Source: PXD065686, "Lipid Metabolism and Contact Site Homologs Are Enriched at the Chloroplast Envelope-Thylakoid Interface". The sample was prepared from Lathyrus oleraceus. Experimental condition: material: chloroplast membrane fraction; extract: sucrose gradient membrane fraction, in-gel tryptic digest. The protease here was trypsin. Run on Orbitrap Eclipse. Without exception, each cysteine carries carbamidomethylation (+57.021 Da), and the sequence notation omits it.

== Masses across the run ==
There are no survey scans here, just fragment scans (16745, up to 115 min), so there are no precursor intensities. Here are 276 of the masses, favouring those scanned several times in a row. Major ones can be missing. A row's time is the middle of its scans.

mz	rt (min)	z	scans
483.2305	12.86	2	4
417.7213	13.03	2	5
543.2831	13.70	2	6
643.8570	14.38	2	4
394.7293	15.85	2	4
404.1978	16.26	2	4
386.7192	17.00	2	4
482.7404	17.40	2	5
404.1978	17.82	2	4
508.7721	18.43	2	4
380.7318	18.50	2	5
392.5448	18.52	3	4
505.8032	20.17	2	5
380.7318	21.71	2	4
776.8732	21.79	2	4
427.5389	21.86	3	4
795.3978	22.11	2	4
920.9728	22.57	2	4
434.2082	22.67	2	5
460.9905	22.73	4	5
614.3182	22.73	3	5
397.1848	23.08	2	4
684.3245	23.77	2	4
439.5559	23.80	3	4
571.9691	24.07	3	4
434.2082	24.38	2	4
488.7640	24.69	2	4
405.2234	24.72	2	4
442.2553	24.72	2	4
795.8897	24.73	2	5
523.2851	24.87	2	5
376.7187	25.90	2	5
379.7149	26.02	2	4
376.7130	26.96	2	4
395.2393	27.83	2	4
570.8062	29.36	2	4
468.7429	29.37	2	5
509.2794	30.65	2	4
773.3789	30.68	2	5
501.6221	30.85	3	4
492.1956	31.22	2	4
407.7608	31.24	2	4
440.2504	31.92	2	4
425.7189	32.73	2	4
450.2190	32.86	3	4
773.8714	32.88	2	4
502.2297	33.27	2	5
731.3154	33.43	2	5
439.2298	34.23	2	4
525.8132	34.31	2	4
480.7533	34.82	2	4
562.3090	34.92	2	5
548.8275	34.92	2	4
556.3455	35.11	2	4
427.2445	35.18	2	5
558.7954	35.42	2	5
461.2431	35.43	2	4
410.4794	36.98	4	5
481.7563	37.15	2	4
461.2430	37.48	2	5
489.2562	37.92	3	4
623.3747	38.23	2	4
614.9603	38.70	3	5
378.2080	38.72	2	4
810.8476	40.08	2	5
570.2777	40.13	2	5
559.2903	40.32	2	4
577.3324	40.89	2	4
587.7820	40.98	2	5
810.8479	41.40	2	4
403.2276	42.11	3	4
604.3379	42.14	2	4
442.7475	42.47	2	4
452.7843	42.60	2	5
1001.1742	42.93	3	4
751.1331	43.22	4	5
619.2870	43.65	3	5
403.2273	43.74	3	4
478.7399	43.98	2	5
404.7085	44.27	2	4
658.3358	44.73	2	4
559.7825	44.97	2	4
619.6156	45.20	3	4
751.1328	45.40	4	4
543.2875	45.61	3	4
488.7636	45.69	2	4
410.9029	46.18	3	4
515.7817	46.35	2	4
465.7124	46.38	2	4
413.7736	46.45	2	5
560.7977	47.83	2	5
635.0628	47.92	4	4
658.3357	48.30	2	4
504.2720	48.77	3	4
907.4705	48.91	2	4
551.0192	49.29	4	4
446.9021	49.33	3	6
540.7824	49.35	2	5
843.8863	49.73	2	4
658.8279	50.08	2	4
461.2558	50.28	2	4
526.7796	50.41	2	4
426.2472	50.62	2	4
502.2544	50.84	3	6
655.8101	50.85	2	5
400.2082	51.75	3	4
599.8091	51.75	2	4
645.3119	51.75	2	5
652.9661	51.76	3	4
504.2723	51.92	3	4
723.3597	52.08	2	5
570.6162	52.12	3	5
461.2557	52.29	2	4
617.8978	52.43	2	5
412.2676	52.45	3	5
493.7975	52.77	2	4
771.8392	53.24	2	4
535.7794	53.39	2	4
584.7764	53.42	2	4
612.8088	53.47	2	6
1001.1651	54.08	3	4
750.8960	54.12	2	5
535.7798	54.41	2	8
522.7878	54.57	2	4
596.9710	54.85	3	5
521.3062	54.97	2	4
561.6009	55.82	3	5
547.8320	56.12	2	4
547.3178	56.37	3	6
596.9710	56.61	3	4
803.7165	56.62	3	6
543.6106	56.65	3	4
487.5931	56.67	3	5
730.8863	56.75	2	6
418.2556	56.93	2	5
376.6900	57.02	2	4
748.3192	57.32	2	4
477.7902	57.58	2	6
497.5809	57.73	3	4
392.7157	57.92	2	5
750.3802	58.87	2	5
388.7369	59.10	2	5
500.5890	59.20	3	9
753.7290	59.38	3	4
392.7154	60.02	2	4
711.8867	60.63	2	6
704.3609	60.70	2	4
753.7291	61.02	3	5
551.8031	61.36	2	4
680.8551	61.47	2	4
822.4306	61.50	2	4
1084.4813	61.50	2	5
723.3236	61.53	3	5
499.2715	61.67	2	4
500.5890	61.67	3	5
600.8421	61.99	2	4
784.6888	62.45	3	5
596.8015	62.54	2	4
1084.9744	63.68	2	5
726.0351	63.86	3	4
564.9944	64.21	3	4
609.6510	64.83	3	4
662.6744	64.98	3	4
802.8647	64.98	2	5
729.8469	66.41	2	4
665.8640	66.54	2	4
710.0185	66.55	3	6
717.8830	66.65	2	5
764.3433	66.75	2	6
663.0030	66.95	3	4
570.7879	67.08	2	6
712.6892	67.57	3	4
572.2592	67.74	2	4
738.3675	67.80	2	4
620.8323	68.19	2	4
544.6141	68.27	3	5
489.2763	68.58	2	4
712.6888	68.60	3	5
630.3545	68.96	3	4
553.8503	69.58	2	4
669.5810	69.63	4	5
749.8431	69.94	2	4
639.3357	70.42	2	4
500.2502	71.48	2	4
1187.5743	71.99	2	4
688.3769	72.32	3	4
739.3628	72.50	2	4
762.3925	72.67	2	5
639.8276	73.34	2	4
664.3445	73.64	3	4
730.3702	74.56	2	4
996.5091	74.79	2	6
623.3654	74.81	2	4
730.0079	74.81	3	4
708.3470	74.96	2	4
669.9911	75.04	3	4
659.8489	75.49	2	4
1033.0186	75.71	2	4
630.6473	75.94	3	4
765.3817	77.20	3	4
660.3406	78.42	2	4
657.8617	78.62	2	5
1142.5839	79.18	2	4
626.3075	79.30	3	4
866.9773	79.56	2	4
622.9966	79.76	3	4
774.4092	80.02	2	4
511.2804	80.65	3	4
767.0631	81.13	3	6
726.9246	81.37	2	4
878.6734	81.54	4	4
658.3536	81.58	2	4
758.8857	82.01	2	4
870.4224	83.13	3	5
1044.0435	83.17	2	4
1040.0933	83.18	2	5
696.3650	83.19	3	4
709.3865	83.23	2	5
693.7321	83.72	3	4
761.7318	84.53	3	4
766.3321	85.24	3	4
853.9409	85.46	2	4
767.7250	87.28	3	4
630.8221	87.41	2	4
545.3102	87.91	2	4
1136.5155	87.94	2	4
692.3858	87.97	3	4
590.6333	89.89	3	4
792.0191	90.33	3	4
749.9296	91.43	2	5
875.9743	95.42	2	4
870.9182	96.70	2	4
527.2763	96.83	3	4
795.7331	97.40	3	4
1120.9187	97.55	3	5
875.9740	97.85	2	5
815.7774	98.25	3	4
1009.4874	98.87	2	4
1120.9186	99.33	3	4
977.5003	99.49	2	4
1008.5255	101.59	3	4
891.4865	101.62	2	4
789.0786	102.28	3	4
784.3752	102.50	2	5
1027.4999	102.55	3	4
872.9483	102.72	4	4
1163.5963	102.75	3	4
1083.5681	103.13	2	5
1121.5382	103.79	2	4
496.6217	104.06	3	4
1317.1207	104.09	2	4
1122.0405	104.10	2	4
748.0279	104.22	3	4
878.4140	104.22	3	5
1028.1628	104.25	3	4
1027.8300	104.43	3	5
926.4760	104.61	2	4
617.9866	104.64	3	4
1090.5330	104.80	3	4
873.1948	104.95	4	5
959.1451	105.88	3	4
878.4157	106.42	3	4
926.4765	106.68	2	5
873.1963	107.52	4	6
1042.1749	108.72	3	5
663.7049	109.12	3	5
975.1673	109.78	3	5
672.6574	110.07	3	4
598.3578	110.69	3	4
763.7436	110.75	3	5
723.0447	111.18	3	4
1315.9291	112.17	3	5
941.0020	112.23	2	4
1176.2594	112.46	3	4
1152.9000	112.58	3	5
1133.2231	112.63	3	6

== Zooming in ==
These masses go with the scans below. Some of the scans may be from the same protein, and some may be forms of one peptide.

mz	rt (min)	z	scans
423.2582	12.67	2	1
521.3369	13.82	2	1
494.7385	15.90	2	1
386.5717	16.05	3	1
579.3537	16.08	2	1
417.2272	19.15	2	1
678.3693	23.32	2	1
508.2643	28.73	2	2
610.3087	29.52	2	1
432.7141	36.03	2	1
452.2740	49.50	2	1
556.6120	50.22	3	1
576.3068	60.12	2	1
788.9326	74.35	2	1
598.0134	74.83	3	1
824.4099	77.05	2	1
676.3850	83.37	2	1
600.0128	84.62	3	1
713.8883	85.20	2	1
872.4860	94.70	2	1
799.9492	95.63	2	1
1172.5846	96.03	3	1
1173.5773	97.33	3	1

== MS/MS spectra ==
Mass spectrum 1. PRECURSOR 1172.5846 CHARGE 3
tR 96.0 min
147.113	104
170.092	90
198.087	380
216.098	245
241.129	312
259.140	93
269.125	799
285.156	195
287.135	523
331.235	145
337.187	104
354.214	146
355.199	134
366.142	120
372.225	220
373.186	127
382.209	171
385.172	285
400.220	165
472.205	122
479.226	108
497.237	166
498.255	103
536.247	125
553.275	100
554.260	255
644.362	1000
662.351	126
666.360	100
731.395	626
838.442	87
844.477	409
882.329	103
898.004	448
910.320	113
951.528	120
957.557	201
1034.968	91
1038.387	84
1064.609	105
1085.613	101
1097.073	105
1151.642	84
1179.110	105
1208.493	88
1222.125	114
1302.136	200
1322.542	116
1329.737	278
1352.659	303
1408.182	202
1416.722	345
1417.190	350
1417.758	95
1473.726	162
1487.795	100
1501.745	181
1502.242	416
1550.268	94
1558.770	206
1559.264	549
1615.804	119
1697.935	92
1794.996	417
Proposed peptide: GGTAINGLQTCSYCTHPPLASPFQILSPSEAIK
Est. probability: 99%
Marked peaks: 147.113 = y(1), 198.087 = b(3)-H2O, 216.098 = b(3), 259.140 = a(4), 269.125 = b(4)-H2O, 285.156 = ING internal, 287.135 = b(4), 331.235 = y(3), 372.225 = a(5), 373.186 = PFQ internal, 382.209 = b(5)-H2O, 385.172 = PSEA internal, 400.220 = b(5), 497.237 = b(6)-NH3, 498.255 = PSEAI internal, 553.275 = b(7)-H2O, 554.260 = b(7)-NH3, 644.362 = y(6), 666.360 = b(8)-H2O, 731.395 = y(7), 844.477 = y(8), 898.004 = y(17)++, 957.557 = y(9), 1085.613 = y(10), 1097.073 = y(20)++, 1222.125 = y(22)++, 1302.136 = y(23)++, 1329.737 = y(12), 1352.659 = y(24)++, 1408.182 = y(25)-NH3++, 1501.745 = y(27)++, 1502.242 = y(27)++ M+1, 1558.770 = y(28)++, 1559.264 = y(28)++ M+1, 1697.935 = y(16), 1794.996 = y(17)

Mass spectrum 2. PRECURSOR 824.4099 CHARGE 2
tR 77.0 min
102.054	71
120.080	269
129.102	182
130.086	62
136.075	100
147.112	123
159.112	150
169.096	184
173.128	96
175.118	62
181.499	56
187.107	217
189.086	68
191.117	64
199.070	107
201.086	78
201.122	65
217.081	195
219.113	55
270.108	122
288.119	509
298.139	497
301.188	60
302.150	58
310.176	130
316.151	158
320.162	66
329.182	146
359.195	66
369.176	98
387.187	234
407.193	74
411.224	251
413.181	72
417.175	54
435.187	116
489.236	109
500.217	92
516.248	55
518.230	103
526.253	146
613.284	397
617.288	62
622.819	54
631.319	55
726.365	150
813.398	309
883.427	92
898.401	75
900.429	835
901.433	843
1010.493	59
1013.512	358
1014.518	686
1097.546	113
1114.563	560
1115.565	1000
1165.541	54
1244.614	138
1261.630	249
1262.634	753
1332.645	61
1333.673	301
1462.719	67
Proposed peptide: VSEAFTLSSISDTYK
Est. probability: 99%
Marked peaks: 102.054 = E immonium, 120.080 = F immonium, 129.102 = y(1)-H2O, 130.086 = y(1)-NH3, 136.075 = Y immonium, 147.112 = y(1), 159.112 = a(2), 169.096 = b(2)-H2O, 173.128 = LS-CO internal, 187.107 = b(2), 189.086 = SE-CO internal, 191.117 = AF-CO internal, 199.070 = SE-H2O internal, 201.086 = EA internal, 201.122 = LS internal, 217.081 = SE internal, 219.113 = AF internal, 270.108 = SEA-H2O internal, 288.119 = SEA internal, 298.139 = b(3)-H2O, 302.150 = AFT-H2O internal, 310.176 = y(2), 316.151 = b(3), 320.162 = AFT internal, 359.195 = a(4), 369.176 = b(4)-H2O, 387.187 = b(4), 411.224 = y(3), 435.187 = SEAF internal, 516.248 = b(5)-H2O, 526.253 = y(4), 613.284 = y(5), 617.288 = b(6)-H2O, 631.319 = y(11)++, 726.365 = y(6), 813.398 = y(7), 900.429 = y(8), 901.433 = y(8) M+1, 1013.512 = y(9), 1097.546 = y(10)-NH3, 1114.563 = y(10), 1244.614 = y(11)-NH3, 1261.630 = y(11)

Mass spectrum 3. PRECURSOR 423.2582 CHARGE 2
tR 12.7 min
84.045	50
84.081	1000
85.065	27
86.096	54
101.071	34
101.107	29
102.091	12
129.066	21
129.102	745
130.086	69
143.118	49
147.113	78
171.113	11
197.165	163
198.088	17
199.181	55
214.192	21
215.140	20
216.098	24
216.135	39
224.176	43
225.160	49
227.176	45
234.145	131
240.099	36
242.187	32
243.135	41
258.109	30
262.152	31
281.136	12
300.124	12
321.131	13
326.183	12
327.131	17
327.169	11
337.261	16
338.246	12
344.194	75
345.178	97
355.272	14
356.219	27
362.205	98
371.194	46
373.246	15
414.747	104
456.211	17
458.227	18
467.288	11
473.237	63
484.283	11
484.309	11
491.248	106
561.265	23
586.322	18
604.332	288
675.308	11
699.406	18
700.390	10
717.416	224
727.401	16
Proposed peptide: KLLEQSK
Est. probability: 99%
Marked peaks: 84.045 = E-H2O immonium, 84.081 = K-NH3 immonium, 86.096 = L/I immonium, 101.071 = Q immonium, 101.107 = a(1), 129.102 = y(1)-H2O, 130.086 = y(1)-NH3, 147.113 = y(1), 214.192 = a(2), 216.135 = y(2)-H2O, 224.176 = b(2)-H2O, 225.160 = b(2)-NH3, 234.145 = y(2), 242.187 = b(2), 337.261 = b(3)-H2O, 338.246 = b(3)-NH3, 344.194 = y(3)-H2O, 345.178 = y(3)-NH3, 355.272 = b(3), 356.219 = LLE internal, 362.205 = y(3), 371.194 = LEQ internal, 414.747 = p-NH3++, 458.227 = LEQS internal, 467.288 = b(4)-NH3, 473.237 = y(4)-H2O, 491.248 = y(4), 586.322 = y(5)-H2O, 604.332 = y(5), 699.406 = b(6), 700.390 = y(6)-NH3, 717.416 = y(6)

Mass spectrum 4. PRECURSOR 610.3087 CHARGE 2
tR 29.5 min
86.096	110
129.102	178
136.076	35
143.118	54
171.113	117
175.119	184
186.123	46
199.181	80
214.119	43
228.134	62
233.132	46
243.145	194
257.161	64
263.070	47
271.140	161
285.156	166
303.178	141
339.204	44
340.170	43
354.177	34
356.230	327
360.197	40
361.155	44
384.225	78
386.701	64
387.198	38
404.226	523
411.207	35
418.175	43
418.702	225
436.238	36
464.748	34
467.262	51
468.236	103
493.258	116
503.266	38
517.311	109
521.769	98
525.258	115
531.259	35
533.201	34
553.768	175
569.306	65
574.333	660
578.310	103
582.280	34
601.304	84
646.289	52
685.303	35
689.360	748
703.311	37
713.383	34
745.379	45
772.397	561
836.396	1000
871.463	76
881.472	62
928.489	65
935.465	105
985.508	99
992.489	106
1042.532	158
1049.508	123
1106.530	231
Proposed peptide: LGGGVM[Oxidation]DGITQR
Est. probability: 99%
Marked peaks: 86.096 = L/I immonium, 143.118 = a(2), 171.113 = b(2), 175.119 = y(1), 214.119 = GGV internal, 228.134 = b(3), 257.161 = a(4), 263.070 = M[Oxidation]D internal, 271.140 = GGGV internal, 285.156 = b(4), 303.178 = y(2), 356.230 = a(5), 361.155 = GGVM[Oxidation] internal, 384.225 = b(5), 386.701 = y(7)-CH4SO++, 387.198 = y(3)-NH3, 404.226 = y(3), 418.702 = y(7)++, 436.238 = y(8)-CH4SO++, 467.262 = b(6)-CH4SO, 468.236 = y(8)++, 493.258 = y(10)-CH4SO++, 503.266 = a(6), 517.311 = y(4), 521.769 = y(11)-CH4SO++, 525.258 = y(10)++, 531.259 = b(6), 553.768 = y(11)++, 574.333 = y(5), 578.310 = p-CH4SO++, 601.304 = p-H2O++, 646.289 = b(7), 685.303 = b(8)-H2O, 689.360 = y(6), 703.311 = b(8), 772.397 = y(7)-CH4SO, 836.396 = y(7), 871.463 = y(8)-CH4SO, 928.489 = y(9)-CH4SO, 935.465 = y(8), 985.508 = y(10)-CH4SO, 992.489 = y(9), 1042.532 = y(11)-CH4SO, 1049.508 = y(10), 1106.530 = y(11)

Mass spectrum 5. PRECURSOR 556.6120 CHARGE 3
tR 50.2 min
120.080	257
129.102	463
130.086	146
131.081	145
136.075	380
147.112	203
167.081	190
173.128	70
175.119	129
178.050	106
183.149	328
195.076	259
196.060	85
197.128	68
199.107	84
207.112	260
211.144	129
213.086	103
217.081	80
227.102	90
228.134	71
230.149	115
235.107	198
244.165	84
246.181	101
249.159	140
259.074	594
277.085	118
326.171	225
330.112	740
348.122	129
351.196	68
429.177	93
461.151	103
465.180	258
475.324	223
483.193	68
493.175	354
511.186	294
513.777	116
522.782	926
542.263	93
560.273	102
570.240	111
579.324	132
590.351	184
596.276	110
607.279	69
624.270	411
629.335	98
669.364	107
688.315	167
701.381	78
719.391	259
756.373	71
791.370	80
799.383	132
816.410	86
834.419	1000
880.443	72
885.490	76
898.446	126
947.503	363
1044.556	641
Proposed peptide: EM[Oxidation]AYIPLDEDTKVK
Est. probability: 99%
Marked peaks: 129.102 = y(1)-H2O, 130.086 = y(1)-NH3, 136.075 = Y immonium, 147.112 = y(1), 183.149 = IP-CO internal, 207.112 = AY-CO internal, 211.144 = IP internal, 213.086 = b(2)-CH4SO, 217.081 = DT internal, 230.149 = TK internal, 235.107 = AY internal, 246.181 = y(2), 259.074 = b(2)-H2O, 277.085 = b(2), 326.171 = PLD internal, 330.112 = b(3)-H2O, 348.122 = b(3), 351.196 = y(6)-H2O++, 461.151 = DEDT internal, 475.324 = y(4), 483.193 = a(4), 493.175 = b(4)-H2O, 511.186 = b(4), 513.777 = y(9)-H2O++, 522.782 = y(9)++, 560.273 = b(5)-CH4SO, 570.240 = PLDED internal, 579.324 = y(10)++, 590.351 = y(5), 596.276 = a(5), 624.270 = b(5), 701.381 = y(6)-H2O, 719.391 = y(6), 947.503 = y(8), 1044.556 = y(9)

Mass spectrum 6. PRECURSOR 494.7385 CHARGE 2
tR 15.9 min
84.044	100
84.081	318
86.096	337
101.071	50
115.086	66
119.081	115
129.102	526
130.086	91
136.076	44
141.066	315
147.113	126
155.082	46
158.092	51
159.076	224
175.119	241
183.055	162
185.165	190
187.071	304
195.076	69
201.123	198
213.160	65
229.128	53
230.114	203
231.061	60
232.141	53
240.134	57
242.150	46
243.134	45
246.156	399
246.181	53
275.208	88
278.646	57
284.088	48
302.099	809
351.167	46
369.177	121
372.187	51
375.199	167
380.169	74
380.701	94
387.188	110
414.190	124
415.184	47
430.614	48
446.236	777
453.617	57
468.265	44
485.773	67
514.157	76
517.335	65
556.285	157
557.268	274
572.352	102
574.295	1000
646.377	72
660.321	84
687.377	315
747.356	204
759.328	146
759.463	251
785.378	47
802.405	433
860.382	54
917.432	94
Proposed peptide: ADDLQAEAR
Est. probability: 99%
Marked peaks: 84.044 = E-H2O immonium, 86.096 = L/I immonium, 101.071 = Q immonium, 158.092 = y(1)-NH3, 159.076 = a(2), 175.119 = y(1), 187.071 = b(2), 229.128 = y(2)-NH3, 231.061 = DD internal, 242.150 = LQ internal, 246.156 = y(2), 278.646 = y(5)-H2O++, 284.088 = b(3)-H2O, 302.099 = b(3), 375.199 = y(3), 387.188 = a(4), 415.184 = b(4), 446.236 = y(4), 556.285 = y(5)-H2O, 557.268 = y(5)-NH3, 574.295 = y(5), 687.377 = y(6), 785.378 = y(7)-NH3, 802.405 = y(7), 917.432 = y(8)

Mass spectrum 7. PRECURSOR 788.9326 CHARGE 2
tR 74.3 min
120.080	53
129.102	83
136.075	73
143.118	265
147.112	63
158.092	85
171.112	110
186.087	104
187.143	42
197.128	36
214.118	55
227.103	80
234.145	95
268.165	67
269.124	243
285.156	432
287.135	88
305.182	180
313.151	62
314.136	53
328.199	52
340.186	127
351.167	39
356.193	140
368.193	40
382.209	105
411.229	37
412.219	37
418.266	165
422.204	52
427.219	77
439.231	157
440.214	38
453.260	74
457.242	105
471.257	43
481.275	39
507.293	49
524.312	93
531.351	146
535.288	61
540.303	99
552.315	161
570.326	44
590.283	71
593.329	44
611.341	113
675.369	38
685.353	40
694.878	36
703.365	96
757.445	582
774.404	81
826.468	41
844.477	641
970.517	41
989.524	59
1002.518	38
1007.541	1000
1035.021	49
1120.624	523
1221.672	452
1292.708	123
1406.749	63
Proposed peptide: AVNATLYSPELLASK
Est. probability: 99%
Marked peaks: 129.102 = y(1)-H2O, 136.075 = Y immonium, 143.118 = a(2), 147.112 = y(1), 158.092 = NA-CO internal, 171.112 = b(2), 186.087 = NA internal, 214.118 = VN internal, 227.103 = PE internal, 234.145 = y(2), 269.124 = NAT-H2O internal, 285.156 = b(3), 287.135 = NAT internal, 305.182 = y(3), 314.136 = SPE internal, 328.199 = a(4), 340.186 = PEL internal, 356.193 = b(4), 418.266 = y(4), 427.219 = SPEL internal, 439.231 = b(5)-H2O, 440.214 = b(5)-NH3, 457.242 = b(5), 531.351 = y(5), 552.315 = b(6)-H2O, 570.326 = b(6), 611.341 = y(11)++, 694.878 = y(13)-H2O++, 757.445 = y(7), 826.468 = y(8)-H2O, 844.477 = y(8), 989.524 = y(9)-H2O, 1007.541 = y(9), 1120.624 = y(10), 1221.672 = y(11), 1292.708 = y(12), 1406.749 = y(13)

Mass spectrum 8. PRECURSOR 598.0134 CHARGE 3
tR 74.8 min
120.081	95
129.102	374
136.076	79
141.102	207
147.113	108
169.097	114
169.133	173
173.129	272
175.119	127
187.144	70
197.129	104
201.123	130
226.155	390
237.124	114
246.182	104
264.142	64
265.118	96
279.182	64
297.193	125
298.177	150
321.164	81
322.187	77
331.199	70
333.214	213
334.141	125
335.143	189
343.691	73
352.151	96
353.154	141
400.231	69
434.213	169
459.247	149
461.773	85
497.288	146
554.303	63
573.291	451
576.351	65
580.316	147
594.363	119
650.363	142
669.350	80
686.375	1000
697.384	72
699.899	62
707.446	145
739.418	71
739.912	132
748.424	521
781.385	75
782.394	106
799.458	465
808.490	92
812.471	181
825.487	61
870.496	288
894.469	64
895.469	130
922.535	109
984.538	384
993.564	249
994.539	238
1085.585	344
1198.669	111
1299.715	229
Proposed peptide: APKPVTLTNAILNHFR
Est. probability: 99%
Marked peaks: 120.081 = F immonium, 141.102 = a(2), 169.097 = b(2), 169.133 = PV-CO internal, 173.129 = VT-CO internal, 175.119 = y(1), 197.129 = PV internal, 201.123 = VT internal, 226.155 = PK internal, 279.182 = b(3)-H2O, 297.193 = b(3), 298.177 = PVT internal, 322.187 = y(2), 343.691 = y(5)++, 400.231 = y(6)++, 459.247 = y(3), 461.773 = b(9)++, 497.288 = b(10)++, 573.291 = y(4), 576.351 = b(6)-H2O, 594.363 = b(6), 650.363 = y(11)++, 669.350 = y(5)-NH3, 686.375 = y(5), 699.899 = y(12)++, 707.446 = b(7), 739.418 = y(13)-H2O++, 739.912 = y(13)-NH3++, 748.424 = y(13)++, 799.458 = y(6), 808.490 = b(8), 812.471 = y(14)++, 870.496 = y(7), 922.535 = b(9), 984.538 = y(8), 993.564 = b(10), 1085.585 = y(9), 1198.669 = y(10), 1299.715 = y(11)

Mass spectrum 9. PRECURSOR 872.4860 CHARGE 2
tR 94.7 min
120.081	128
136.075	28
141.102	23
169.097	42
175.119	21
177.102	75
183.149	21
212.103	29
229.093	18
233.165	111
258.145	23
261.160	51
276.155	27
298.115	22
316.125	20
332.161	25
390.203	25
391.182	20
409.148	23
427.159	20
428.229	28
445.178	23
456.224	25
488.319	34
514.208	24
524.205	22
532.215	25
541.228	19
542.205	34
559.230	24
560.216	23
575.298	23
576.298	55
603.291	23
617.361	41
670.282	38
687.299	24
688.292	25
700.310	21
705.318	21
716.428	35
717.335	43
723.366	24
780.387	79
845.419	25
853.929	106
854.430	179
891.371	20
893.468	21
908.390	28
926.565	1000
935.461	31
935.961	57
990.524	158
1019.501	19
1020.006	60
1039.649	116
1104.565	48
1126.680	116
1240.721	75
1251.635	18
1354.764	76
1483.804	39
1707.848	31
Proposed peptide: FLENNSIPIVELTVR
Est. probability: 99%
Marked peaks: 120.081 = F immonium, 175.119 = y(1), 229.093 = NN internal, 233.165 = a(2), 261.160 = b(2), 298.115 = NNS-H2O internal, 316.125 = NNS internal, 390.203 = b(3), 488.319 = y(4), 617.361 = y(5), 688.292 = b(6)-NH3, 705.318 = b(6), 716.428 = y(6), 926.565 = y(8), 1039.649 = y(9), 1126.680 = y(10), 1240.721 = y(11), 1354.764 = y(12), 1483.804 = y(13)
Likely co-fragmented peptide: GFGGSGNPAYPGGPFFNPLGFGKDEK [z=3] - 276.155 = y(2), 391.182 = y(3), 576.298 = y(5), 723.366 = y(6), 780.387 = y(7), 893.468 = y(8), 908.390 = b(10), 990.524 = y(9), 1104.565 = y(10), 1251.635 = y(11)

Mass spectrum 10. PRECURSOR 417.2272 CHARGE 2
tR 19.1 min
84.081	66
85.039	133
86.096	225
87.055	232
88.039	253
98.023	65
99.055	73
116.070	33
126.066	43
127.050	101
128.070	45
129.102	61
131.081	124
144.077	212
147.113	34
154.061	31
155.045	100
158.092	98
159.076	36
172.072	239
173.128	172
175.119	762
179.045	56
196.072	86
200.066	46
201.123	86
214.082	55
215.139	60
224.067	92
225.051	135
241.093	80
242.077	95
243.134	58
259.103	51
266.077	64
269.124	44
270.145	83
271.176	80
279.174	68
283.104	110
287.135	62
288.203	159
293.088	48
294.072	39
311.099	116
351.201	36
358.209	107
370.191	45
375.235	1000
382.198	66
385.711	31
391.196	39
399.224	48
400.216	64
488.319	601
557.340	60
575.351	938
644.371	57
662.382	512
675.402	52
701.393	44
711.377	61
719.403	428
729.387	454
Proposed peptide: NGSSLSLR
Est. probability: 99%
Marked peaks: 86.096 = L/I immonium, 87.055 = a(1), 144.077 = a(2), 154.061 = b(2)-H2O, 155.045 = b(2)-NH3, 158.092 = y(1)-NH3, 172.072 = b(2), 173.128 = SL-CO internal, 175.119 = y(1), 201.123 = SL internal, 241.093 = b(3)-H2O, 242.077 = b(3)-NH3, 259.103 = b(3), 271.176 = y(2)-NH3, 279.174 = y(5)-H2O++, 288.203 = y(2), 351.201 = y(7)-H2O++, 358.209 = y(3)-NH3, 375.235 = y(3), 488.319 = y(4), 557.340 = y(5)-H2O, 575.351 = y(5), 644.371 = y(6)-H2O, 662.382 = y(6), 701.393 = y(7)-H2O, 719.403 = y(7)

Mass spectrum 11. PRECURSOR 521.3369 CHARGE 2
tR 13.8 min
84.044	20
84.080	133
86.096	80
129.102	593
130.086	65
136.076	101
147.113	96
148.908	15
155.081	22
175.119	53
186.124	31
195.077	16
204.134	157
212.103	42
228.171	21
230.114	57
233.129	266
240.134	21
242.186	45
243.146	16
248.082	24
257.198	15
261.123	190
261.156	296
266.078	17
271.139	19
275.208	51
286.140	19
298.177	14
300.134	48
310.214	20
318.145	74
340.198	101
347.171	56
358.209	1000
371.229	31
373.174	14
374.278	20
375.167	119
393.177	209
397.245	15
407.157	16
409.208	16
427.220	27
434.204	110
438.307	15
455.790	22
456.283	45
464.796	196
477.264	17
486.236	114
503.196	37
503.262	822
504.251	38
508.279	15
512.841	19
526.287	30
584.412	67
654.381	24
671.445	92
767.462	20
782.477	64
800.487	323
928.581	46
Proposed peptide: IKESPLVKK
Est. probability: 99%
Marked peaks: 84.044 = E-H2O immonium, 84.080 = K-NH3 immonium, 86.096 = L/I immonium, 129.102 = y(1)-H2O, 130.086 = y(1)-NH3, 147.113 = y(1), 242.186 = b(2), 257.198 = y(2)-H2O, 275.208 = y(2), 371.229 = b(3), 374.278 = y(3), 455.790 = y(8)-H2O++, 456.283 = y(8)-NH3++, 464.796 = y(8)++, 584.412 = y(5), 671.445 = y(6), 767.462 = b(7), 782.477 = y(7)-H2O, 800.487 = y(7), 928.581 = y(8)

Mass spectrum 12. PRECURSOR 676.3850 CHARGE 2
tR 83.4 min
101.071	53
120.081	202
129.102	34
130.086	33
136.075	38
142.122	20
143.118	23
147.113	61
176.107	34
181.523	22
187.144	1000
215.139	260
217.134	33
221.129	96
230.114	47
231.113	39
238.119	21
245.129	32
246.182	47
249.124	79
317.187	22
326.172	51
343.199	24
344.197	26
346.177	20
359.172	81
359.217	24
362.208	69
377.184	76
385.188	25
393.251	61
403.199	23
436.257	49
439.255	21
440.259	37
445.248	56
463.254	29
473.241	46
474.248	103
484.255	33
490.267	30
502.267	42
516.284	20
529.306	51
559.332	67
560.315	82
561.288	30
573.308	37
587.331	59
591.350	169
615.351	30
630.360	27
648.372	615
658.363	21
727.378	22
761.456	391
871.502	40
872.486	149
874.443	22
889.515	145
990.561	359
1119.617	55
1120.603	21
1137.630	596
Proposed peptide: TIFTQLGPTFVK
Est. probability: 99%
Marked peaks: 101.071 = Q immonium, 120.081 = F immonium, 129.102 = y(1)-H2O, 130.086 = y(1)-NH3, 147.113 = y(1), 187.144 = a(2), 215.139 = b(2), 221.129 = FT-CO internal, 230.114 = TQ internal, 231.113 = FT-H2O internal, 246.182 = y(2), 249.124 = FT internal, 343.199 = TQL internal, 344.197 = b(3)-H2O, 346.177 = PTF internal, 359.172 = FTQ-H2O internal, 362.208 = b(3), 377.184 = FTQ internal, 393.251 = y(3), 403.199 = GPTF internal, 436.257 = y(8)-H2O++, 445.248 = b(4)-H2O, 463.254 = b(4), 490.267 = IFTQ internal, 560.315 = y(10)-H2O++, 573.308 = b(5)-H2O, 591.350 = y(5), 630.360 = y(6)-H2O, 648.372 = y(6), 761.456 = y(7), 871.502 = y(8)-H2O, 872.486 = y(8)-NH3, 889.515 = y(8), 990.561 = y(9), 1119.617 = y(10)-H2O, 1120.603 = y(10)-NH3, 1137.630 = y(10)

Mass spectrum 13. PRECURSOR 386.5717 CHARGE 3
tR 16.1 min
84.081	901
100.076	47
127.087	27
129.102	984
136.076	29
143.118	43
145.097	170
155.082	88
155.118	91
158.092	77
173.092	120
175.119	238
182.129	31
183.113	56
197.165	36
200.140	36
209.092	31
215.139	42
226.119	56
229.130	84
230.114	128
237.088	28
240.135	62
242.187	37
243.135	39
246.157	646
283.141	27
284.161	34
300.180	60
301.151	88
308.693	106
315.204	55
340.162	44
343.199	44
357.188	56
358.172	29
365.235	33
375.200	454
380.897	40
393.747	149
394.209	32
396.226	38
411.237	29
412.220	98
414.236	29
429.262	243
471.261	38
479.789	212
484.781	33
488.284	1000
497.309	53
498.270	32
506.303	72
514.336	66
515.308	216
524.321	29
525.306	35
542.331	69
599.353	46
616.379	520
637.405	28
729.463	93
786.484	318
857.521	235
Proposed peptide: KATAGLKLEAR
Est. probability: 99%
Marked peaks: 84.081 = K-NH3 immonium, 145.097 = AT-CO internal, 155.082 = AT-H2O internal, 158.092 = y(1)-NH3, 173.092 = AT internal, 175.119 = y(1), 182.129 = b(2)-H2O, 183.113 = b(2)-NH3, 200.140 = b(2), 215.139 = LE-CO internal, 229.130 = y(2)-NH3, 230.114 = TAG internal, 242.187 = LK internal, 243.135 = LE internal, 246.157 = y(2), 284.161 = b(3)-NH3, 300.180 = y(5)-NH3++, 301.151 = ATAG internal, 308.693 = y(5)++, 343.199 = TAGL internal, 357.188 = y(3)-H2O, 358.172 = y(3)-NH3, 365.235 = y(6)++, 375.200 = y(3), 380.897 = p-NH3+++, 393.747 = y(7)++, 411.237 = b(5)-H2O, 412.220 = b(5)-NH3, 429.262 = y(8)++, 471.261 = y(4)-NH3, 479.789 = y(9)++, 488.284 = y(4), 506.303 = y(10)-H2O++, 514.336 = a(6), 515.308 = y(10)++, 524.321 = b(6)-H2O, 525.306 = b(6)-NH3, 542.331 = b(6), 599.353 = y(5)-NH3, 616.379 = y(5), 729.463 = y(6), 786.484 = y(7), 857.521 = y(8)

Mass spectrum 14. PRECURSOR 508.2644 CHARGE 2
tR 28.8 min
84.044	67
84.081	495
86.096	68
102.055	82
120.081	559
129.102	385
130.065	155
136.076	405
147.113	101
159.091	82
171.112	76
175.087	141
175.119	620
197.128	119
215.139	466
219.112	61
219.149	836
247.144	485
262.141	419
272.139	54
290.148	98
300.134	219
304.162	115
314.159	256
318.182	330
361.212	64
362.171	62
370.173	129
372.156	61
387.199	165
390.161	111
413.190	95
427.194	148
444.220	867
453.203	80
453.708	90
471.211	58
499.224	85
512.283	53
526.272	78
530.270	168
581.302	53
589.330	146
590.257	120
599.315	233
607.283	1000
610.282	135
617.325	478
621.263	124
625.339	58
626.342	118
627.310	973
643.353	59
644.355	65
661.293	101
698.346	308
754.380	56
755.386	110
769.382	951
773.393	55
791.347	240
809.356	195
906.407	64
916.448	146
Proposed peptide: VFAAPPEER
Est. probability: 99%
Marked peaks: 84.044 = E-H2O immonium, 102.055 = E immonium, 120.081 = F immonium, 175.119 = y(1), 219.149 = a(2), 247.144 = b(2), 290.148 = FAA internal, 304.162 = y(2), 314.159 = y(5)++, 318.182 = b(3), 610.282 = y(5)-NH3, 627.310 = y(5), 698.346 = y(6), 769.382 = y(7), 916.448 = y(8)

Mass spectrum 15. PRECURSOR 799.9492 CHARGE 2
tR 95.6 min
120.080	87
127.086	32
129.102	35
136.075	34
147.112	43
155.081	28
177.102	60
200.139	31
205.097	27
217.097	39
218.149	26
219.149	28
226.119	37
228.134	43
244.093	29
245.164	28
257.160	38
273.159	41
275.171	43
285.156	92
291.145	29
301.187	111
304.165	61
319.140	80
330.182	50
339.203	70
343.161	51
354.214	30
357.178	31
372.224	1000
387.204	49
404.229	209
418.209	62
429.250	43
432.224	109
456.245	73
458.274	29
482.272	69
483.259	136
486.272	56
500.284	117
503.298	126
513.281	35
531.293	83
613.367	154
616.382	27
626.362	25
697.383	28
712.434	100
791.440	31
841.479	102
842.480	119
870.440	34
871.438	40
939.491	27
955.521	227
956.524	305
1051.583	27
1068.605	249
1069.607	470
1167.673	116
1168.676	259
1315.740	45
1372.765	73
Proposed peptide: GGIGFVLNEVLQPGAK
Est. probability: 99%
Marked peaks: 120.080 = F immonium, 127.086 = PG-CO internal, 129.102 = y(1)-H2O, 147.112 = y(1), 155.081 = PG internal, 177.102 = GF-CO internal, 200.139 = a(3), 205.097 = GF internal, 218.149 = y(2), 226.119 = QP internal, 228.134 = b(3), 244.093 = NE internal, 257.160 = y(3)-H2O, 275.171 = y(3), 285.156 = b(4), 304.165 = GFV internal, 339.203 = LQP internal, 343.161 = NEV internal, 354.214 = y(4)-H2O, 357.178 = LNE internal, 372.224 = y(4), 404.229 = a(5), 432.224 = b(5), 456.245 = VLNE internal, 483.259 = y(5)-NH3, 500.284 = y(5), 503.298 = a(6), 513.281 = b(6)-H2O, 531.293 = b(6), 613.367 = y(6), 626.362 = b(7)-H2O, 712.434 = y(7), 791.440 = p-NH3++, 841.479 = y(8), 870.440 = b(9)-NH3, 955.521 = y(9), 1051.583 = y(10)-NH3, 1068.605 = y(10), 1167.673 = y(11)

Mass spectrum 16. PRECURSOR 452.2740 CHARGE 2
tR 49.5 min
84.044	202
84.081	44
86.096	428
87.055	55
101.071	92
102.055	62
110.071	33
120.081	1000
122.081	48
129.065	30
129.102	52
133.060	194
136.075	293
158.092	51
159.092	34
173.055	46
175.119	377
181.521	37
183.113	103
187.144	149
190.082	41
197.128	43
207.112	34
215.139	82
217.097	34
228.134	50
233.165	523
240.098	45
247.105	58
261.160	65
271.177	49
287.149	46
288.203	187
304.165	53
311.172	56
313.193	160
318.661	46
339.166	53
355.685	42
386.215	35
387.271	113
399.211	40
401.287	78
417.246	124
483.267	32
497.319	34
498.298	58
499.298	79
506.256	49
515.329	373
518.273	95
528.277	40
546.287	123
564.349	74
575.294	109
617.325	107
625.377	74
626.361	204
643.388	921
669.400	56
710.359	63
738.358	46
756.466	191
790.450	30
Proposed peptide: FLQQVLR
Est. probability: 99%
Marked peaks: 84.044 = Q-NH3 immonium, 86.096 = L/I immonium, 101.071 = Q immonium, 120.081 = F immonium, 158.092 = y(1)-NH3, 175.119 = y(1), 228.134 = QV internal, 233.165 = a(2), 261.160 = b(2), 271.177 = y(2)-NH3, 288.203 = y(2), 387.271 = y(3), 497.319 = y(4)-H2O, 498.298 = y(4)-NH3, 515.329 = y(4), 626.361 = y(5)-NH3, 643.388 = y(5), 756.466 = y(6)

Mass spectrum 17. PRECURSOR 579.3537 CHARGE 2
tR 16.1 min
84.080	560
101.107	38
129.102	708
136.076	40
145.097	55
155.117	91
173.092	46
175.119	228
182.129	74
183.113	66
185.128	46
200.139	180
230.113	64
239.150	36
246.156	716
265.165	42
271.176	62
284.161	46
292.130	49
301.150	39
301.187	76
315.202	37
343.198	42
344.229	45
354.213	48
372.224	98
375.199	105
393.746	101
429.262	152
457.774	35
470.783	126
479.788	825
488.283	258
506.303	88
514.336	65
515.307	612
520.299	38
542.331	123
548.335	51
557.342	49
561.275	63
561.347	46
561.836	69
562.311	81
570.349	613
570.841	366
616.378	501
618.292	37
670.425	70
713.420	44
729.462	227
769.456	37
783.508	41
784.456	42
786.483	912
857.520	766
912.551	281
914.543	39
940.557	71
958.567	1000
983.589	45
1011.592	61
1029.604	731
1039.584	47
The same neutral mass as scan 13, in a different charge state and at about the same time. Shared peaks include that scan's y(5), y(6), y(7), y(7)++, y(8), y(8)++, y(9)++ and y(10)++.
Proposed peptide: KATAGLKLEAR
Est. probability: 99%
Marked peaks: 84.080 = K-NH3 immonium, 101.107 = a(1), 145.097 = AT-CO internal, 173.092 = AT internal, 175.119 = y(1), 182.129 = b(2)-H2O, 183.113 = b(2)-NH3, 200.139 = b(2), 230.113 = TAG internal, 246.156 = y(2), 284.161 = b(3)-NH3, 301.150 = ATAG internal, 301.187 = b(3), 343.198 = TAGL internal, 344.229 = a(4), 354.213 = b(4)-H2O, 372.224 = b(4), 375.199 = y(3), 393.746 = y(7)++, 429.262 = y(8)++, 470.783 = y(9)-H2O++, 479.788 = y(9)++, 488.283 = y(4), 506.303 = y(10)-H2O++, 514.336 = a(6), 515.307 = y(10)++, 542.331 = b(6), 570.349 = p-H2O++, 570.841 = p-NH3++, 616.378 = y(5), 670.425 = b(7), 729.462 = y(6), 769.456 = y(7)-NH3, 783.508 = b(8), 786.483 = y(7), 857.520 = y(8), 912.551 = b(9), 940.557 = y(9)-H2O, 958.567 = y(9), 983.589 = b(10), 1011.592 = y(10)-H2O, 1029.604 = y(10)

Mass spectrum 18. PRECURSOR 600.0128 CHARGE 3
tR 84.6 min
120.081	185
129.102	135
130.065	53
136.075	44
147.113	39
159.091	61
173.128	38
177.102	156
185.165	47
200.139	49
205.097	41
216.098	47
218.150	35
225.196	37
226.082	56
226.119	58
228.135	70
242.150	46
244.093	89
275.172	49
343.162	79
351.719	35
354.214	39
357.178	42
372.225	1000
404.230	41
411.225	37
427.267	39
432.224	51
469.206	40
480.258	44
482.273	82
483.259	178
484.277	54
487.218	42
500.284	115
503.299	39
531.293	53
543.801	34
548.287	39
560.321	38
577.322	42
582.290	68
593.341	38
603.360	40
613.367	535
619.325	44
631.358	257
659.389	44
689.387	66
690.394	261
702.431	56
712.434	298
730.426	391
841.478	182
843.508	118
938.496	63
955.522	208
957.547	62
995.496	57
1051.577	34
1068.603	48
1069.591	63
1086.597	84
Compared with scan 15, the neutral mass is about 199.13 Da heavier. Shared peaks include that scan's y(3), y(4), y(5), y(6), y(7), y(8), y(9) and y(10). Moved by the same mass: scan 15's b(3) to 427.267 (b(5) here), b(5) to 631.358 (b(7) here), b(6) to 730.426 (b(8) here).
Proposed peptide: AKGGIGFVLNEVLQPGAK
Est. probability: 99%
Marked peaks: 120.081 = b(3)-H2O++, 129.102 = y(1)-H2O, 147.113 = y(1), 177.102 = GF-CO internal, 200.139 = b(2), 205.097 = GF internal, 216.098 = NE-CO internal, 218.150 = y(2), 226.082 = NE-H2O internal, 226.119 = QP internal, 228.135 = LN internal, 242.150 = LQ internal, 244.093 = NE internal, 275.172 = y(3), 343.162 = NEV internal, 354.214 = y(4)-H2O, 357.178 = LNE internal, 372.225 = y(4), 427.267 = b(5), 483.259 = y(5)-NH3, 500.284 = y(5), 543.801 = b(11)++, 593.341 = b(12)++, 603.360 = a(7), 613.367 = y(6), 631.358 = b(7), 702.431 = a(8), 712.434 = y(7), 730.426 = b(8), 841.478 = y(8), 843.508 = b(9), 938.496 = y(9)-NH3, 955.522 = y(9), 957.547 = b(10), 1051.577 = y(10)-NH3, 1068.603 = y(10), 1086.597 = b(11)

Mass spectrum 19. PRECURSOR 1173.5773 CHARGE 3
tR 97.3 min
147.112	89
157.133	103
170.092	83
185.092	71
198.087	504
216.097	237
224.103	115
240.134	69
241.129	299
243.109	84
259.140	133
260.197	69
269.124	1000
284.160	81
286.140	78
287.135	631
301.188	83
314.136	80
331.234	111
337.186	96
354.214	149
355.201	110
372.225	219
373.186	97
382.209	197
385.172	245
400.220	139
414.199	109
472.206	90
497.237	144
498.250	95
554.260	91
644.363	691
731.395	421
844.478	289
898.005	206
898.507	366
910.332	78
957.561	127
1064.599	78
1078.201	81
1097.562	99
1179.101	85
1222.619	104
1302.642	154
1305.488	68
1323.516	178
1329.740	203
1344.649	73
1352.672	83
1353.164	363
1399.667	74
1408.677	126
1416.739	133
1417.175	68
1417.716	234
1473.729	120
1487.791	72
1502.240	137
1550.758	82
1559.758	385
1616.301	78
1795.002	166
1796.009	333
Proposed peptide: GGTAINGLQ[Deamidated]TCSYCTHPPLASPFQILSPSEAIK via the M+2 peak
Est. probability: 55%
Close rivals: GGTAINGLQTCSYCTHPPLASPFQ[Deamidated]ILSPSEAIK via the M+2 peak, 30%; GGTAIN[Deamidated]GLQTCSYCTHPPLASPFQILSPSEAIK via the M+2 peak, 5%
Marked peaks (first sequence): 147.112 = y(1), 185.092 = SP internal, 198.087 = b(3)-H2O, 216.097 = b(3), 259.140 = a(4), 260.197 = y(2), 269.124 = b(4)-H2O, 287.135 = b(4), 314.136 = PSE internal, 331.234 = y(3), 372.225 = a(5), 373.186 = PFQ internal, 382.209 = b(5)-H2O, 385.172 = PSEA internal, 400.220 = b(5), 414.199 = NGLQ[Deamidated] internal, 497.237 = b(6)-NH3, 554.260 = b(7)-NH3, 644.363 = y(6), 731.395 = y(7), 844.478 = y(8), 898.005 = y(17)++, 898.507 = y(17)++ M+1, 957.561 = y(9), 1329.740 = y(12), 1352.672 = y(24)++, 1353.164 = y(24)++ M+1, 1408.677 = y(25)-NH3++, 1417.175 = y(25)++, 1473.729 = y(26)++, 1502.240 = y(27)++, 1550.758 = y(28)-NH3++, 1795.002 = y(17), 1796.009 = y(17) M+1

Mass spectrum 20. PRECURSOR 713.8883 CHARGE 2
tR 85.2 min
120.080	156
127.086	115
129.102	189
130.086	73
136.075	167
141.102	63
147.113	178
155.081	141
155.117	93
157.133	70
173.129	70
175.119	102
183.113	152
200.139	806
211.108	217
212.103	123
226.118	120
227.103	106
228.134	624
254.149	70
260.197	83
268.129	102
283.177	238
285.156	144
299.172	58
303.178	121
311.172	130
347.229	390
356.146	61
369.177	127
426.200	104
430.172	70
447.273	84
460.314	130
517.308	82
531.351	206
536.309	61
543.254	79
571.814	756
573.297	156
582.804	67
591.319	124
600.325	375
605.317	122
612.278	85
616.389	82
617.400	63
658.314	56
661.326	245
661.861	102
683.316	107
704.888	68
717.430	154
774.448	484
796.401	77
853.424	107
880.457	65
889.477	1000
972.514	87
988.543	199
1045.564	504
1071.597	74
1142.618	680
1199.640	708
Proposed peptide: NLGPGVDGWAISLK
Est. probability: 99%
Marked peaks: 127.086 = GP-CO internal, 129.102 = y(1)-H2O, 130.086 = y(1)-NH3, 147.113 = y(1), 155.081 = GP internal, 200.139 = a(2), 211.108 = b(2)-NH3, 212.103 = GPG internal, 228.134 = b(2), 254.149 = PGV internal, 260.197 = y(2), 268.129 = b(3)-NH3, 285.156 = b(3), 311.172 = GPGV internal, 347.229 = y(3), 369.177 = PGVD internal, 426.200 = PGVDG internal, 430.172 = DGWA internal, 460.314 = y(4), 531.351 = y(5), 571.814 = y(11)++, 591.319 = y(12)-H2O++, 600.325 = y(12)++, 612.278 = PGVDGW internal, 704.888 = p-H2O++, 717.430 = y(6), 774.448 = y(7), 889.477 = y(8), 988.543 = y(9), 1045.564 = y(10), 1142.618 = y(11), 1199.640 = y(12)

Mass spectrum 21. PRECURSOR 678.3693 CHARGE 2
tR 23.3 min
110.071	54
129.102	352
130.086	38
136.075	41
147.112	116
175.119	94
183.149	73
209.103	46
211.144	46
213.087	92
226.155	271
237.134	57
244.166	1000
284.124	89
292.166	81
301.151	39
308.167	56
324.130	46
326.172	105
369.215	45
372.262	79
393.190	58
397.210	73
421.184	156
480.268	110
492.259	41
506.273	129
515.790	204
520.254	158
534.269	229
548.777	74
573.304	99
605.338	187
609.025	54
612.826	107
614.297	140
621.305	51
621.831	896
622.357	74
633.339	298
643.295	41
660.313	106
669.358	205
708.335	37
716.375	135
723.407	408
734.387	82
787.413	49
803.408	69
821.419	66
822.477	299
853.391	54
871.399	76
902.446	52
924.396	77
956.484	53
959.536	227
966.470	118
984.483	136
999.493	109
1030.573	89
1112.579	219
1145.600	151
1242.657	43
Proposed peptide: LPDAHVTSYKPK
Est. probability: 99%
Marked peaks: 110.071 = H immonium, 129.102 = y(1)-H2O, 130.086 = y(1)-NH3, 136.075 = Y immonium, 147.112 = y(1), 183.149 = a(2), 209.103 = AH internal, 211.144 = b(2), 213.087 = PD internal, 226.155 = y(2)-H2O, 237.134 = HV internal, 244.166 = y(2), 284.124 = PDA internal, 292.166 = YK internal, 308.167 = b(6)-H2O++, 324.130 = DAH internal, 326.172 = b(3), 369.215 = a(4), 372.262 = y(3), 397.210 = b(4), 421.184 = PDAH internal, 480.268 = y(8)++, 506.273 = a(5), 515.790 = y(9)++, 520.254 = PDAHV internal, 534.269 = b(5), 573.304 = y(10)++, 605.338 = y(5)-NH3, 612.826 = y(11)-H2O++, 621.305 = PDAHVT internal, 621.831 = y(11)++, 622.357 = y(5), 633.339 = b(6), 716.375 = b(7)-H2O, 723.407 = y(6), 734.387 = b(7), 803.408 = b(8)-H2O, 821.419 = b(8), 822.477 = y(7), 956.484 = a(9), 959.536 = y(8), 966.470 = b(9)-H2O, 984.483 = b(9), 1030.573 = y(9), 1112.579 = b(10), 1145.600 = y(10), 1242.657 = y(11)

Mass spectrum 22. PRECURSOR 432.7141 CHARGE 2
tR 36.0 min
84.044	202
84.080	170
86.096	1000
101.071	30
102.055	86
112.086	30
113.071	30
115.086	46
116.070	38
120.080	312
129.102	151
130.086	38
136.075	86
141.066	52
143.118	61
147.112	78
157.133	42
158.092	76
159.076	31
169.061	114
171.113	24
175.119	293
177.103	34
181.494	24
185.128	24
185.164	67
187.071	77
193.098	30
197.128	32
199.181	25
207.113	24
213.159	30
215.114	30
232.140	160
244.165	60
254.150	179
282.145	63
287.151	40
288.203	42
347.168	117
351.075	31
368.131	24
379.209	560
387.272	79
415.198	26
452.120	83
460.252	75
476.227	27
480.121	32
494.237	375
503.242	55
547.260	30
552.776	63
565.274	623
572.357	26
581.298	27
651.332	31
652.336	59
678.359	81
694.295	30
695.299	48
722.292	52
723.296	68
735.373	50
Proposed peptide: EGIADGFR
Est. probability: 98%
Marked peaks: 84.044 = E-H2O immonium, 86.096 = L/I immonium, 102.055 = a(1), 112.086 = R-NH3 immonium, 120.080 = F immonium, 143.118 = GI-CO internal, 157.133 = IA-CO internal, 158.092 = y(1)-NH3, 159.076 = a(2), 169.061 = b(2)-H2O, 171.113 = GI internal, 175.119 = y(1), 185.128 = IA internal, 187.071 = b(2), 282.145 = b(3)-H2O, 379.209 = y(3), 476.227 = y(4)-H2O, 494.237 = y(4), 547.260 = y(5)-H2O, 565.274 = y(5), 678.359 = y(6), 735.373 = y(7)

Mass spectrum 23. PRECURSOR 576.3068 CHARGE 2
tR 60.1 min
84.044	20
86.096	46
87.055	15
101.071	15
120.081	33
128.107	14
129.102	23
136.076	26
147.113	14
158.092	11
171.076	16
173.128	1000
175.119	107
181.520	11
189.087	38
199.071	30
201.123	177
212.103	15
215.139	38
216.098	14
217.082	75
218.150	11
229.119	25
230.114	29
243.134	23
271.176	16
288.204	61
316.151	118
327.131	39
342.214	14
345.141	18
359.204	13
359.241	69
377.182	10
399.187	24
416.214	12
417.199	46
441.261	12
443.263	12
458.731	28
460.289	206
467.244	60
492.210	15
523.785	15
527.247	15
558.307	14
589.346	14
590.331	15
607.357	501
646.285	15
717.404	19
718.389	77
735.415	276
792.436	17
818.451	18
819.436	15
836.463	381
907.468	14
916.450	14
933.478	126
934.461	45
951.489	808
Proposed peptide: SLDTQFTALR
Est. probability: 99%
Marked peaks: 84.044 = Q-NH3 immonium, 86.096 = L/I immonium, 101.071 = Q immonium, 120.081 = F immonium, 158.092 = y(1)-NH3, 173.128 = a(2), 175.119 = y(1), 189.087 = DT-CO internal, 199.071 = DT-H2O internal, 201.123 = b(2), 212.103 = TQ-H2O internal, 217.082 = DT internal, 229.119 = LD internal, 230.114 = TQ internal, 271.176 = y(2)-NH3, 288.204 = y(2), 316.151 = b(3), 327.131 = DTQ-H2O internal, 342.214 = y(3)-NH3, 345.141 = DTQ internal, 359.204 = y(6)-H2O++, 359.241 = y(3), 377.182 = TQF internal, 399.187 = b(4)-H2O, 417.199 = b(4), 443.263 = y(4)-NH3, 460.289 = y(4), 467.244 = y(8)-H2O++, 492.210 = DTQF internal, 523.785 = y(9)-H2O++, 527.247 = b(5)-H2O, 589.346 = y(5)-H2O, 590.331 = y(5)-NH3, 607.357 = y(5), 717.404 = y(6)-H2O, 718.389 = y(6)-NH3, 735.415 = y(6), 818.451 = y(7)-H2O, 819.436 = y(7)-NH3, 836.463 = y(7), 933.478 = y(8)-H2O, 934.461 = y(8)-NH3, 951.489 = y(8)

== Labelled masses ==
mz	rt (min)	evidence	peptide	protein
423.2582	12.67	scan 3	KLLEQSK	Uncharacterized protein (A0A9D5B6W1)
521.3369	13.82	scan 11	IKESPLVKK	Uncharacterized protein (A0A9D5B6W1)
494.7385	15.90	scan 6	ADDLQAEAR	Protein ACTIVITY OF BC1 COMPLEX KINASE 3 (A0A9D4Y2G7)
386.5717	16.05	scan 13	KATAGLKLEAR	Photosystem I reaction center subunit psaK, chloroplastic (A0A9D5A3M0)
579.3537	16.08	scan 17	KATAGLKLEAR	Photosystem I reaction center subunit psaK, chloroplastic (A0A9D5A3M0)
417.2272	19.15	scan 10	NGSSLSLR	Photosynthetic NDH subunit of subcomplex B 2, chloroplastic (A0A9D4XZ08)
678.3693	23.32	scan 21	LPDAHVTSYKPK	Photosynthetic NDH subunit of subcomplex B 2, chloroplastic (A0A9D4XZ08)
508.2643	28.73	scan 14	VFAAPPEER	Photosynthetic NDH subunit of subcomplex B 2, chloroplastic (A0A9D4XZ08)
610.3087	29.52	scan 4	LGGGVM[Oxidation]DGITQR	Protein ACTIVITY OF BC1 COMPLEX KINASE 3 (A0A9D4Y2G7)
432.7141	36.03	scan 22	EGIADGFR	14 kDa zinc-binding protein (A0A9D4VNC6)
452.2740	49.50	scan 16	FLQQVLR	Protein ACTIVITY OF BC1 COMPLEX KINASE 3 (A0A9D4Y2G7)
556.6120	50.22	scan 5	EM[Oxidation]AYIPLDEDTKVK	ADP,ATP carrier protein (A0A9D4W1I7)
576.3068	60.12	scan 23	SLDTQFTALR	ADP,ATP carrier protein (A0A9D4W1I7)
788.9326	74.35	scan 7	AVNATLYSPELLASK	Protein ACTIVITY OF BC1 COMPLEX KINASE 3 (A0A9D4Y2G7)
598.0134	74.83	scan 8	APKPVTLTNAILNHFR	Photosynthetic NDH subunit of subcomplex B 2, chloroplastic (A0A9D4XZ08)
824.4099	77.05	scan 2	VSEAFTLSSISDTYK	Protein ACTIVITY OF BC1 COMPLEX KINASE 3 (A0A9D4Y2G7)
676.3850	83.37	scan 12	TIFTQLGPTFVK	Protein ACTIVITY OF BC1 COMPLEX KINASE 3 (A0A9D4Y2G7)
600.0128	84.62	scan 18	AKGGIGFVLNEVLQPGAK	Photosynthetic NDH subunit of subcomplex B 2, chloroplastic (A0A9D4XZ08)
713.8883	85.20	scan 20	NLGPGVDGWAISLK	ADP,ATP carrier protein (A0A9D4W1I7)
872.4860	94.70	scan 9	FLENNSIPIVELTVR	Photosynthetic NDH subunit of subcomplex B 2, chloroplastic (A0A9D4XZ08)
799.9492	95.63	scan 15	GGIGFVLNEVLQPGAK	Photosynthetic NDH subunit of subcomplex B 2, chloroplastic (A0A9D4XZ08)
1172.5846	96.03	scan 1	GGTAINGLQTCSYCTHPPLASPFQILSPSEAIK	Photosynthetic NDH subunit of subcomplex B 2, chloroplastic (A0A9D4XZ08)
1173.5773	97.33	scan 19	GGTAINGLQ[Deamidated]TCSYCTHPPLASPFQILSPSEAIK via the M+2 peak (uncertain)	Photosynthetic NDH subunit of subcomplex B 2, chloroplastic (A0A9D4XZ08)

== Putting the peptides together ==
- Scans 1, 8, 9, 10, 14, 15, 18, 19 and 21: 8 peptides of Photosynthetic NDH subunit of subcomplex B 2, chloroplastic (KIW84_032995, A0A9D4XZ08). These scans cover residues 44-78, 103-120, 176-191, 196-228 and 265-273 of its 355 residues.
- Scans 2, 4, 6, 7, 12 and 16: 6 peptides of Protein ACTIVITY OF BC1 COMPLEX KINASE 3 (KIW84_034991, A0A9D4Y2G7). These scans cover residues 70-78, 83-97, 145-156, 589-603, 672-683 and 688-694 of its 701 residues.
- Scans 3 and 11: 2 peptides of Uncharacterized protein (KIW84_023750, A0A9D5B6W1). These scans cover residues 112-126 of its 176 residues.
- Scans 5, 20 and 23: 3 peptides of ADP,ATP carrier protein (KIW84_077087, A0A9D4W1I7). These scans cover residues 295-308, 495-508 and 563-572 of its 619 residues.